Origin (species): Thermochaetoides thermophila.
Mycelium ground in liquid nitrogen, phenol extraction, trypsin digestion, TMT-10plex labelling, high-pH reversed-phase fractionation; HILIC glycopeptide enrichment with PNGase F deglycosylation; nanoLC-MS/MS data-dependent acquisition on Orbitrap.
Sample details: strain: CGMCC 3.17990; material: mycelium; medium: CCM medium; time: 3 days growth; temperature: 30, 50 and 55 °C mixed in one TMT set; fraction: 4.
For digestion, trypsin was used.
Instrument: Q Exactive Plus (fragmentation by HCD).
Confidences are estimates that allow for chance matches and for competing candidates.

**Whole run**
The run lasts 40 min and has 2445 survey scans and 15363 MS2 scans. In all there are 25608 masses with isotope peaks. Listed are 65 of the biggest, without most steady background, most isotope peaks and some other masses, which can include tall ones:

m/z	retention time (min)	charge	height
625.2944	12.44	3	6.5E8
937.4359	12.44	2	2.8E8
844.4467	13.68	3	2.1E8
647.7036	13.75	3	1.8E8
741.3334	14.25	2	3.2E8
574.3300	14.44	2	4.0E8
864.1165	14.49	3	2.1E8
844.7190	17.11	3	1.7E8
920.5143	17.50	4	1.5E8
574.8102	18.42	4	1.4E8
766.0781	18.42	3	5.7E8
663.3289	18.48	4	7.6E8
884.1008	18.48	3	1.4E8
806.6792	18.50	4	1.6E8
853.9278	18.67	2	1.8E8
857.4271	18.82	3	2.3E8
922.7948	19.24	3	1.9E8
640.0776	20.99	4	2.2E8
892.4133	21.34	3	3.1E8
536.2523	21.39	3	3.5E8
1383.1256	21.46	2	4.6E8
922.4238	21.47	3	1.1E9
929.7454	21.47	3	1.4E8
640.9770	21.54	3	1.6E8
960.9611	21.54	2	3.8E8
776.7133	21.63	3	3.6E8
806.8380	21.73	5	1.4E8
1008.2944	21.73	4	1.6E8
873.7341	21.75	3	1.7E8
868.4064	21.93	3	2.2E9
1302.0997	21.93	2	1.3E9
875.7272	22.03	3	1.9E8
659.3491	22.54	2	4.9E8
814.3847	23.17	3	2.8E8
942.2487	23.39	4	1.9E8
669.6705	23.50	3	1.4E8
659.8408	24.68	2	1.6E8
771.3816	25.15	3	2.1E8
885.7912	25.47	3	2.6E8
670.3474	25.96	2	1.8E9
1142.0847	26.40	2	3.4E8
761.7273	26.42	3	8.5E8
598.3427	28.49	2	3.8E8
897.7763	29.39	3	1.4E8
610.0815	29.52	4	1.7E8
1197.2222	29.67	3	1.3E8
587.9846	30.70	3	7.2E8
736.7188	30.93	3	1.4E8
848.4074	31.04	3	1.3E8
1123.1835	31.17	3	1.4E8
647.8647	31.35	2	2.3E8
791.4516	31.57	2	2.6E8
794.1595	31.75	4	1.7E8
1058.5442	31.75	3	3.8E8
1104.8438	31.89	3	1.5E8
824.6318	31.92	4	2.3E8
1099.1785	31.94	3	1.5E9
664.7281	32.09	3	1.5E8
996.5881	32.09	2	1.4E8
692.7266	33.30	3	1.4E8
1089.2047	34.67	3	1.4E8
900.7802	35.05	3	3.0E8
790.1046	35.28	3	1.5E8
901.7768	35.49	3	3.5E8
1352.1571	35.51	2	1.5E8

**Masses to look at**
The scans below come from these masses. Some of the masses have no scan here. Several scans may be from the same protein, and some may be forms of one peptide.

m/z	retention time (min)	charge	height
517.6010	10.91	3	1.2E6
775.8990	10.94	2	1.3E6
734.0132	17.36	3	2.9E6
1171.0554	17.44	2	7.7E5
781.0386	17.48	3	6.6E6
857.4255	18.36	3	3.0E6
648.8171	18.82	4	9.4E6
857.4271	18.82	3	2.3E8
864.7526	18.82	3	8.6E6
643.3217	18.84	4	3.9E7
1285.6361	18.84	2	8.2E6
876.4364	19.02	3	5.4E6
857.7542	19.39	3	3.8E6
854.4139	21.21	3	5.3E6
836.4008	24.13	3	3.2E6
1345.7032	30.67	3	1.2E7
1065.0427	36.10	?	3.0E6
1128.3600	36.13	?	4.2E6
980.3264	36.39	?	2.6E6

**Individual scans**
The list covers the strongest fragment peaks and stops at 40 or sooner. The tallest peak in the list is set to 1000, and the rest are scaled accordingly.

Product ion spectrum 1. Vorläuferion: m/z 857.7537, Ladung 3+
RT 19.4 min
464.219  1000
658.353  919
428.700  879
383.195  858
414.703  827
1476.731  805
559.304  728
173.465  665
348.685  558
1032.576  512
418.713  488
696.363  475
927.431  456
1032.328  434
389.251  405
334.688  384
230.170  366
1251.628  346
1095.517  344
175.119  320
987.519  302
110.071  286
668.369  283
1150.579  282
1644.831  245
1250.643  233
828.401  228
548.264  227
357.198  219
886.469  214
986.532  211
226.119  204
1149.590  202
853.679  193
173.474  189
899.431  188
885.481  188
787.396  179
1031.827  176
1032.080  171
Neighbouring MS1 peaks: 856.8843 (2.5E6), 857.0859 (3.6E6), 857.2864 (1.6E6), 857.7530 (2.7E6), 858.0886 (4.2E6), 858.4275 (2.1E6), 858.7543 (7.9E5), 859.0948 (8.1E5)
Ions assigned:
y1 +R: 175.12
y3 +TL: 389.25
y6 +PGD: 658.35
y7 +Q(+0.98): 787.40
y8 +V: 886.47
y9 +T: 987.52
y10 +Y: 1150.58
y11 +T: 1251.63
y13 +PQ: 1476.73
y15 +PA: 1644.83
b5: 559.30
b6 +H: 696.36
b6^2: 348.69
b7^2 +C(+57.02): 428.70
b8 +A: 927.43
b8^2: 464.22
b10 +PA: 1095.52
b10^2: 548.26
a6: 668.37
a8: 899.43
PQ internal: 226.12
VQ(+0.98)PG internal: 383.20
immonium H: 110.07
tag ion: 230.17
Peptide matches:
* (+229.16)-SAGGGHC(+57.02)APAPQTYTVQ(+0.98)PGDTLR | 0.80
* (+229.16)-SAGGGHC(+57.02)APAPQ(+0.98)TYTVQPGDTLR | 0.15
Same sequence; the site is what is uncertain.
From: LysM domain-containing protein (CTHT_0025200, G0S5W8, Chaetomium thermophilum)

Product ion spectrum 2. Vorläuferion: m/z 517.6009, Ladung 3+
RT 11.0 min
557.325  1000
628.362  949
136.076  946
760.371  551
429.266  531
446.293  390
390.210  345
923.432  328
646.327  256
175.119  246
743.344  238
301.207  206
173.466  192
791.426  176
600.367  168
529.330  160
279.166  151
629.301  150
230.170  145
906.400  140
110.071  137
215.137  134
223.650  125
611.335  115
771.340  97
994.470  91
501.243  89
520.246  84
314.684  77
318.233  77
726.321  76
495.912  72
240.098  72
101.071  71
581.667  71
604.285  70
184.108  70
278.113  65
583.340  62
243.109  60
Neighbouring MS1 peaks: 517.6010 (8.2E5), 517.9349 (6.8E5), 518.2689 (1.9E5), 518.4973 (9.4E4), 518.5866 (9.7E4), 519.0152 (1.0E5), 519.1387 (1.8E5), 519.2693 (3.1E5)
Ions assigned:
y1 +R: 175.12
y3 +SQ: 390.21
y5 +QQ: 646.33
y6 +N: 760.37
y7 +Y: 923.43
y8 +A: 994.47
b1 +(+229.16)-A: 301.21
b2 +Q: 429.27
b3 +Q: 557.33
b4 +A: 628.36
b5 +Y: 791.43
y4-NH3: 501.24
y5-NH3: 629.30
y6-NH3: 743.34
y7-NH3: 906.40
b4-NH3: 611.34
a3: 529.33
a4: 600.37
NQ internal: 243.11
YN internal: 278.11
immonium Q: 101.07
immonium Y: 136.08
tag ion: 230.17
Peptide matches:
* (+229.16)-AQQAYNQQSQR | 0.99
From: LysM domain-containing protein (CTHT_0025200, G0S5W8, Chaetomium thermophilum)

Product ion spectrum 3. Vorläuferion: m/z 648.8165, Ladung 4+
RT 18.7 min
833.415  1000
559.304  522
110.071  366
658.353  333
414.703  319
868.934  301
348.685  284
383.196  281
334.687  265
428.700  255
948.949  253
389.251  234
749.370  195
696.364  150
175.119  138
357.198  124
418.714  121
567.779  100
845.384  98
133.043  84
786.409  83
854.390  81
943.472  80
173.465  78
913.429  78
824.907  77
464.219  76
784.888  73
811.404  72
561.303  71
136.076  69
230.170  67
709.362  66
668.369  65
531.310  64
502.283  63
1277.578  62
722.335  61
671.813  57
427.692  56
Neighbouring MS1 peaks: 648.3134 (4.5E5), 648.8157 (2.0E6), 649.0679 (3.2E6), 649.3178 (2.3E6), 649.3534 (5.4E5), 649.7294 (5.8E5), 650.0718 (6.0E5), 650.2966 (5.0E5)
Ions assigned: none made
Peptide matches: not identified

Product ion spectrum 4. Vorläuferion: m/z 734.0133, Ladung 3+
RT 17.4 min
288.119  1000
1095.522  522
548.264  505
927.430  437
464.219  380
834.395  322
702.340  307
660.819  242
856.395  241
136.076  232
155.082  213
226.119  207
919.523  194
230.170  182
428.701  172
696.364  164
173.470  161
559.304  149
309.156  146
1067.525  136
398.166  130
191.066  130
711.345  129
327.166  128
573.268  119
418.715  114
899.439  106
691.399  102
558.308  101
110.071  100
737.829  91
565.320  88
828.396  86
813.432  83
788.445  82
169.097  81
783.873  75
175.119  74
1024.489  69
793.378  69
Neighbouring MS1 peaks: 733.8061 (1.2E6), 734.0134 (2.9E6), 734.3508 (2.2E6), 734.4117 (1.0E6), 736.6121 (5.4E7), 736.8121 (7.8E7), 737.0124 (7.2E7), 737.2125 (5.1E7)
Ions assigned:
y2 +GD: 191.07
y3 +P: 288.12
b5: 559.30
b6 +H: 696.36
b7 +C(+57.02): 856.40
b7^2: 428.70
b8 +A: 927.43
b8^2: 464.22
b9 +P: 1024.49
b10 +A: 1095.52
b10^2: 548.26
b12^2 +PQ: 660.82
b13^2 +T: 711.35
y4-H2O: 398.17
b13-H2O^2: 702.34
b14-H2O^2: 783.87
b15-H2O^2: 834.40
a7: 828.40
a8: 899.44
a10: 1067.53
PG internal: 155.08
AP internal: 169.10
PQ internal: 226.12
PQT-H2O internal: 309.16
PQT internal: 327.17
immonium H: 110.07
immonium Y: 136.08
tag ion: 230.17
Peptide matches:
* (+229.16)-SAGGGHC(+57.02)APAPQTYTVQPGD | 0.99
From: LysM domain-containing protein (CTHT_0025200, G0S5W8, Chaetomium thermophilum)

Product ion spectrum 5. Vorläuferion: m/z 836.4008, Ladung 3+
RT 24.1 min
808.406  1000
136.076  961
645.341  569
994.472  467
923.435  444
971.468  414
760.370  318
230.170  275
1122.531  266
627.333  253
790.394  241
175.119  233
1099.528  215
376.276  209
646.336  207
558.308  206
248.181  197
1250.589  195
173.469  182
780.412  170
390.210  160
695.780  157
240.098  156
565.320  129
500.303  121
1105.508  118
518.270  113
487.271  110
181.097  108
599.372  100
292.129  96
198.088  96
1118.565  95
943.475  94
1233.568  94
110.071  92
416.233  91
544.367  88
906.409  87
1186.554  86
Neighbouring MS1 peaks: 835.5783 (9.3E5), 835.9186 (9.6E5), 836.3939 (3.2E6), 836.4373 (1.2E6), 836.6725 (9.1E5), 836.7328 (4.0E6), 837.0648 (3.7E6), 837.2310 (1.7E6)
Against scan 2, the neutral mass is about 956.40 Da heavier. Shared peaks include that scan's y1, y3, y6, y7 and y8.
Ions assigned:
y1 +R: 175.12
y3 +SQ: 390.21
y4 +Q: 518.27
y6 +NQ: 760.37
y7 +Y: 923.44
y8 +A: 994.47
y9 +Q: 1122.53
y10 +Q: 1250.59
b2 +(+229.16)-GE: 416.23
b3 +A: 487.27
b4 +A: 558.31
b5 +S: 645.34
b6 +Y: 808.41
b7 +Y: 971.47
b8 +Q: 1099.53
b9 +S: 1186.55
y7-NH3: 906.41
y9-NH3: 1105.51
y10-NH3: 1233.57
b5-H2O: 627.33
b6-H2O: 790.39
a6: 780.41
a7: 943.48
YQ internal: 292.13
immonium Y: 136.08
tag ion: 230.17
Peptide matches:
* (+229.16)-GEAASYYQSAQQAYNQQSQR | 0.99
From: LysM domain-containing protein (CTHT_0025200, G0S5W8, Chaetomium thermophilum)

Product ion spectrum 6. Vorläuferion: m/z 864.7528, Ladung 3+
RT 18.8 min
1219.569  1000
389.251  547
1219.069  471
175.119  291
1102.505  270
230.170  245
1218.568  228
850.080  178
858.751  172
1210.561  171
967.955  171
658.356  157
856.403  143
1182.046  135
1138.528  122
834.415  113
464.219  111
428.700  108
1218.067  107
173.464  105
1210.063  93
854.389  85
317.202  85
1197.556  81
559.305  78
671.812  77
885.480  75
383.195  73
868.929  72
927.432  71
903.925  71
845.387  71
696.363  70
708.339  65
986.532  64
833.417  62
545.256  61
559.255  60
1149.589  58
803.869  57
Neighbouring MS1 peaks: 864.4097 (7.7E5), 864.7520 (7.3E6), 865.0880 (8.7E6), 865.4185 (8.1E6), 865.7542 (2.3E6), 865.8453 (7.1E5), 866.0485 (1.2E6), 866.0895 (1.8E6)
Ions assigned: none made
Peptide matches: unidentified

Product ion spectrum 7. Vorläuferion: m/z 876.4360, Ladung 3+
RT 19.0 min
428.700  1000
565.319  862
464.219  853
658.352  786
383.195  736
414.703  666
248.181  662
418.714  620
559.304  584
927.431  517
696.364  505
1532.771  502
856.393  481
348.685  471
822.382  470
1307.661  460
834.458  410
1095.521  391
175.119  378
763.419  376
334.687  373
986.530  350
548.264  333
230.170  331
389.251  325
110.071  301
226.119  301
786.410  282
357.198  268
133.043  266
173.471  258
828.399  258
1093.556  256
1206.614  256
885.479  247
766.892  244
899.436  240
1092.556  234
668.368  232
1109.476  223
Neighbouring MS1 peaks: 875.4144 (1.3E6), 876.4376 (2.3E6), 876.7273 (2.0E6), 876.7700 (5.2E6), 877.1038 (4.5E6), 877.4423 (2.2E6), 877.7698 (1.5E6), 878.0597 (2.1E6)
Ions assigned: none made
Peptide matches: not identified

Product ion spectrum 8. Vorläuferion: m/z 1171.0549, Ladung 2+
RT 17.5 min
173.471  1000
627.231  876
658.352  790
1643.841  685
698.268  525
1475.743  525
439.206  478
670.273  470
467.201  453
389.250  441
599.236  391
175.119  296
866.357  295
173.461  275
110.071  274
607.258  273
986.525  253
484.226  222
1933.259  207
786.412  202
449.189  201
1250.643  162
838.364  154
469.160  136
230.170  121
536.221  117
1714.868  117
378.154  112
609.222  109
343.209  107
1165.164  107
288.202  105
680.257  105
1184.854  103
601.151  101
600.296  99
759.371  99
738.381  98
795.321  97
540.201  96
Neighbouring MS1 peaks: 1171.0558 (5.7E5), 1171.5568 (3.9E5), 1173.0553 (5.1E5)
Ions assigned:
y1 +R: 175.12
y2 +L: 288.20
y3 +T: 389.25
y6 +PGD: 658.35
y7 +Q: 786.41
y9 +TV: 986.53
y11 +TY: 1250.64
y13 +PQ: 1475.74
y13^2: 738.38
y15 +PA: 1643.84
y16 +A: 1714.87
b6: 467.20
b7 +C(+57.02): 627.23
b8 +A: 698.27
b9 +P: 795.32
b10 +A: 866.36
b6-H2O: 449.19
b7-H2O: 609.22
b8-H2O: 680.26
a6: 439.21
a7: 599.24
a8: 670.27
a10: 838.36
immonium H: 110.07
Peptide matches:
* SAGGGHC(+57.02)APAPQTYTVQPGDTLR | 0.99
From: LysM domain-containing protein (CTHT_0025200, G0S5W8, Chaetomium thermophilum)

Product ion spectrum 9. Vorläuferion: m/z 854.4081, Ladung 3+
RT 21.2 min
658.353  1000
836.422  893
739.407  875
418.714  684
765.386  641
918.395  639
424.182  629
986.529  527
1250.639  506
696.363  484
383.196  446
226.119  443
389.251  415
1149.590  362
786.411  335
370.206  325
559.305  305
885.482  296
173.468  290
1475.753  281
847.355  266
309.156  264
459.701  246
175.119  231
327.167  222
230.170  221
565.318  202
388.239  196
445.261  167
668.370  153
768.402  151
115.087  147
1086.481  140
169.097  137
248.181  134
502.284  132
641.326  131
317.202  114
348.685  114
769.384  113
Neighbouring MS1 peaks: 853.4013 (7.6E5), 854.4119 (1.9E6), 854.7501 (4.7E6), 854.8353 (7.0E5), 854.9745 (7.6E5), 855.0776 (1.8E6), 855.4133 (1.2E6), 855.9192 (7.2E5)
Against scan 8, the neutral mass is about 220.11 Da heavier. Shared peaks include that scan's y1, y3, y6, y7, y9, y11 and y13. Moved by the same mass: scan 8's b7 to 847.36, b8 to 918.40, b10 to 1086.48.
Ions assigned:
y1 +R: 175.12
y3 +TL: 389.25
y6 +PGD: 658.35
y7 +Q: 786.41
y8 +V: 885.48
y9 +T: 986.53
y10 +Y: 1149.59
y11 +T: 1250.64
y13 +PQ: 1475.75
b1 +(+229.16)-S: 317.20
b2 +A: 388.24
b3 +G: 445.26
b4 +G: 502.28
b5 +G: 559.31
b6 +H: 696.36
b6^2: 348.69
b7 +C(+47.98): 847.36
b7^2: 424.18
b8 +A: 918.40
b8^2: 459.70
b10 +PA: 1086.48
y6-NH3: 641.33
y7-H2O: 768.40
y7-NH3: 769.38
y14-NH3^2: 765.39
a6: 668.37
AP internal: 169.10
PQ internal: 226.12
PQT-H2O internal: 309.16
PQT internal: 327.17
tag ion: 230.17
Peptide matches:
* (+229.16)-SAGGGHC(+47.98)APAPQTYTVQPGDTLR | 0.90
From: LysM domain-containing protein (CTHT_0025200, G0S5W8, Chaetomium thermophilum)

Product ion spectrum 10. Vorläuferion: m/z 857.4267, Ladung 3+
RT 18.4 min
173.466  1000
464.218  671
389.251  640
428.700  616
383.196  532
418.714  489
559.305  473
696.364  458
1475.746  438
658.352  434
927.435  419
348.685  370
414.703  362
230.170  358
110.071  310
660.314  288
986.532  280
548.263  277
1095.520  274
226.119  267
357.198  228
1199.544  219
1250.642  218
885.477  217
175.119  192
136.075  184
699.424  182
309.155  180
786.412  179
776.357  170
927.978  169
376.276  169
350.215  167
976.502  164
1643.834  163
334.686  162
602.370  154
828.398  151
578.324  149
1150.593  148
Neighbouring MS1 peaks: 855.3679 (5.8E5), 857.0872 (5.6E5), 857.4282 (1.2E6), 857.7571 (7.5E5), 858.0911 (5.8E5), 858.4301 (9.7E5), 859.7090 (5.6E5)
Against scan 8, the neutral mass is about 229.16 Da heavier. Recurring here: scan 8's y1, y3, y6, y7, y9, y11, y13 and y15. Shifted by that mass: scan 8's b6 to 696.36, b8 to 927.44, b10 to 1095.52.
Ions assigned:
y1 +R: 175.12
y3 +TL: 389.25
y6 +PGD: 658.35
y7 +Q: 786.41
y8 +V: 885.48
y9 +T: 986.53
y11 +TY: 1250.64
y13 +PQ: 1475.75
y15 +PA: 1643.83
b5: 559.31
b6 +H: 696.36
b6^2: 348.69
b7^2 +C(+57.02): 428.70
b8 +A: 927.44
b8^2: 464.22
b10 +PA: 1095.52
b10^2: 548.26
PQ internal: 226.12
immonium H: 110.07
immonium Y: 136.08
tag ion: 230.17
Peptide matches:
* (+229.16)-SAGGGHC(+57.02)APAPQTYTVQPGDTLR | 0.99
From: LysM domain-containing protein (CTHT_0025200, G0S5W8, Chaetomium thermophilum)

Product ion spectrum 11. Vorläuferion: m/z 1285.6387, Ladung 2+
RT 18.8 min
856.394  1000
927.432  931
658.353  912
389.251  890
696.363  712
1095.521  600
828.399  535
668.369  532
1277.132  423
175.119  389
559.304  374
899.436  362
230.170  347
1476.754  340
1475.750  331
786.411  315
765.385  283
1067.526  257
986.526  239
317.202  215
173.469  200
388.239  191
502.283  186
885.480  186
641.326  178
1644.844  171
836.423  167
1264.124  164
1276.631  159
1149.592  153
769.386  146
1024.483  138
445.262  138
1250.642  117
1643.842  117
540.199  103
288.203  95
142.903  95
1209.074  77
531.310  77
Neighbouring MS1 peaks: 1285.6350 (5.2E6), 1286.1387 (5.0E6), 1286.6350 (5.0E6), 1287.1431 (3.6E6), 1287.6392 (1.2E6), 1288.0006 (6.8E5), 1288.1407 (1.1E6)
Same neutral mass as scan 10, at another charge and at about the same time. Shared peaks include that scan's y3, y6, y7, y8, y9, y11, y13 and y15.
Ions assigned:
y1 +R: 175.12
y2 +L: 288.20
y3 +T: 389.25
y6 +PGD: 658.35
y7 +Q: 786.41
y8 +V: 885.48
y9 +T: 986.53
y10 +Y: 1149.59
y11 +T: 1250.64
y13 +PQ: 1475.75
y15 +PA: 1643.84
b1 +(+229.16)-S: 317.20
b2 +A: 388.24
b3 +G: 445.26
b4 +G: 502.28
b5 +G: 559.30
b6 +H: 696.36
b7 +C(+57.02): 856.39
b8 +A: 927.43
b9 +P: 1024.48
b10 +A: 1095.52
y6-NH3: 641.33
y7-NH3: 769.39
y14-NH3^2: 765.39
a5: 531.31
a6: 668.37
a7: 828.40
a8: 899.44
a10: 1067.53
prec-H2O^2: 1276.63
prec-NH3^2: 1277.13
tag ion: 230.17
y13 M+1: 1476.75
y15 M+1: 1644.84
Peptide matches:
* (+229.16)-SAGGGHC(+57.02)APAPQTYTVQPGDTLR | 0.99
From: LysM domain-containing protein (CTHT_0025200, G0S5W8, Chaetomium thermophilum)

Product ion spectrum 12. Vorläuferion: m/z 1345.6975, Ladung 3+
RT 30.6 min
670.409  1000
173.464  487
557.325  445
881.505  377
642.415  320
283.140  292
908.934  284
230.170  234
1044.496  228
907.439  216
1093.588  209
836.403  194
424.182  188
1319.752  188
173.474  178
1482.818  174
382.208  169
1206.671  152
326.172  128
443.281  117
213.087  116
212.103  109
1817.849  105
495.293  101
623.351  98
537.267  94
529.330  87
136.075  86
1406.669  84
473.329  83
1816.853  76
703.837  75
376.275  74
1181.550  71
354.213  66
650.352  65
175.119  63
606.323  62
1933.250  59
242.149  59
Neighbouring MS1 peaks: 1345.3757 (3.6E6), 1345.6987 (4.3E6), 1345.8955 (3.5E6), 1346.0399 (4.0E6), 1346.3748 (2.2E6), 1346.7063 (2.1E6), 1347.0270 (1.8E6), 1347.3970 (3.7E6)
Ions assigned:
y1 +R: 175.12
y9: 836.40
y10 +A: 907.44
y11 +H: 1044.50
y12 +H: 1181.55
y14 +PQ: 1406.67
y14^2: 703.84
y19: 1816.85
y19^2: 908.93
b2 +(+229.16)-VN: 443.28
b3 +N: 557.33
b4 +I: 670.41
b6 +PN: 881.51
b8 +PD: 1093.59
b9 +L: 1206.67
b10 +I: 1319.75
b11 +Y: 1482.82
a3: 529.33
a4: 642.42
PN internal: 212.10
PD internal: 213.09
LQ internal: 242.15
PGQ internal: 283.14
PDL internal: 326.17
PGQV internal: 382.21
PNPD internal: 424.18
PGQVL internal: 495.29
PNPDL internal: 537.27
PGQVLQ internal: 623.35
PNPDLI internal: 650.35
immonium Y: 136.08
tag ion: 230.17
y19 M+1: 1817.85
Peptide matches:
* (+229.16)-VNNIPNPDLIYPGQVLQIPGGQAPQHHAGGNFGASAR at M+1 | 0.50
* (+229.16)-VNNIPNPDLIYPGQ(+0.98)VLQIPGGQAPQHHAGGNFGASAR | 0.20
* (+229.16)-VNNIPNPDLIYPGQVLQ(+0.98)IPGGQAPQHHAGGNFGASAR | 0.20
The 1 Da shift has two readings: isotope or deamidation.
From: LysM domain-containing protein (CTHT_0025200, G0S5W8, Chaetomium thermophilum)

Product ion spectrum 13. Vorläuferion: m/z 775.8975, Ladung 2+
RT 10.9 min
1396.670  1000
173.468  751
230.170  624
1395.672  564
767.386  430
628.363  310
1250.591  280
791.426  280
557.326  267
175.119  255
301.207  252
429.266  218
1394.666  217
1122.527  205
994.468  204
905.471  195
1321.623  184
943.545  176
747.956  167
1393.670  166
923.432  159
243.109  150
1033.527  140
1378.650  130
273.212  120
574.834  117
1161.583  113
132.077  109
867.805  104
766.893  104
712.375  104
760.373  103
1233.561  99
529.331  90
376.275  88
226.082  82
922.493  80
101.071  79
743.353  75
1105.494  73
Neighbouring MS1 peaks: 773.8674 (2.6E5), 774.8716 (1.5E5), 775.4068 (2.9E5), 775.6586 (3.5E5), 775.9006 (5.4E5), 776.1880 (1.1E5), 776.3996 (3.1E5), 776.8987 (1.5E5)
Same neutral mass as scan 2, in a different charge state and at about the same time. The peaks in common include scan 2's b2, b3, b4, b5, y1, y6, y7 and y8.
Ions assigned:
y1 +R: 175.12
y6: 760.37
y7 +Y: 923.43
y8 +A: 994.47
y9 +Q: 1122.53
y10 +Q: 1250.59
b1 +(+229.16)-A: 301.21
b2 +Q: 429.27
b3 +Q: 557.33
b4 +A: 628.36
b5 +Y: 791.43
b6 +N: 905.47
b7 +Q: 1033.53
b8 +Q: 1161.58
y9-NH3: 1105.49
y10-NH3: 1233.56
a1: 273.21
a3: 529.33
prec-H2O^2: 766.89
prec-NH3^2: 767.39
NQ internal: 243.11
immonium Q: 101.07
tag ion: 230.17
Peptide matches:
* (+229.16)-AQQAYNQQSQR | 0.99
From: LysM domain-containing protein (CTHT_0025200, G0S5W8, Chaetomium thermophilum)

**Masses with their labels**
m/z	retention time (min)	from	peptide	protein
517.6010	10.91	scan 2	(+229.16)-AQQAYNQQSQR	LysM domain-containing protein (G0S5W8)
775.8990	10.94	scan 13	(+229.16)-AQQAYNQQSQR	LysM domain-containing protein (G0S5W8)
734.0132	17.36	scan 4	(+229.16)-SAGGGHC(+57.02)APAPQTYTVQPGD	LysM domain-containing protein (G0S5W8)
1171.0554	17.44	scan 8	SAGGGHC(+57.02)APAPQTYTVQPGDTLR	LysM domain-containing protein (G0S5W8)
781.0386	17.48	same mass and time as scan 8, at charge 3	SAGGGHC(+57.02)APAPQTYTVQPGDTLR	LysM domain-containing protein (G0S5W8)
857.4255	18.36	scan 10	(+229.16)-SAGGGHC(+57.02)APAPQTYTVQPGDTLR	LysM domain-containing protein (G0S5W8)
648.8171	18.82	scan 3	unlabelled	-
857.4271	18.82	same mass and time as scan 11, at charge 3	(+229.16)-SAGGGHC(+57.02)APAPQTYTVQPGDTLR	LysM domain-containing protein (G0S5W8)
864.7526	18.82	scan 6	unlabelled	-
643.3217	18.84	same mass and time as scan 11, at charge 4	(+229.16)-SAGGGHC(+57.02)APAPQTYTVQPGDTLR	LysM domain-containing protein (G0S5W8)
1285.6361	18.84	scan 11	(+229.16)-SAGGGHC(+57.02)APAPQTYTVQPGDTLR	LysM domain-containing protein (G0S5W8)
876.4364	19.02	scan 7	unlabelled	-
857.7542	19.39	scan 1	(+229.16)-SAGGGHC(+57.02)APAPQTYTVQ(+0.98)PGDTLR (site uncertain)	LysM domain-containing protein (G0S5W8)
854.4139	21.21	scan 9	(+229.16)-SAGGGHC(+47.98)APAPQTYTVQPGDTLR	LysM domain-containing protein (G0S5W8)
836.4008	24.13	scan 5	(+229.16)-GEAASYYQSAQQAYNQQSQR	LysM domain-containing protein (G0S5W8)
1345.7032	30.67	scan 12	(+229.16)-VNNIPNPDLIYPGQVLQIPGGQAPQHHAGGNFGASAR at M+1 (uncertain)	LysM domain-containing protein (G0S5W8)
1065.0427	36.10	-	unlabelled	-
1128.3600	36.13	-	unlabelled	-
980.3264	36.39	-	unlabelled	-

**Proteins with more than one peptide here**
- Scans 1, 2, 4, 5, 8, 9, 10, 11, 12 and 13: 5 peptides of LysM domain-containing protein (CTHT_0025200, G0S5W8, Chaetomium thermophilum). These scans cover residues 10-29, 208-230 and 248-284 of its 327 residues.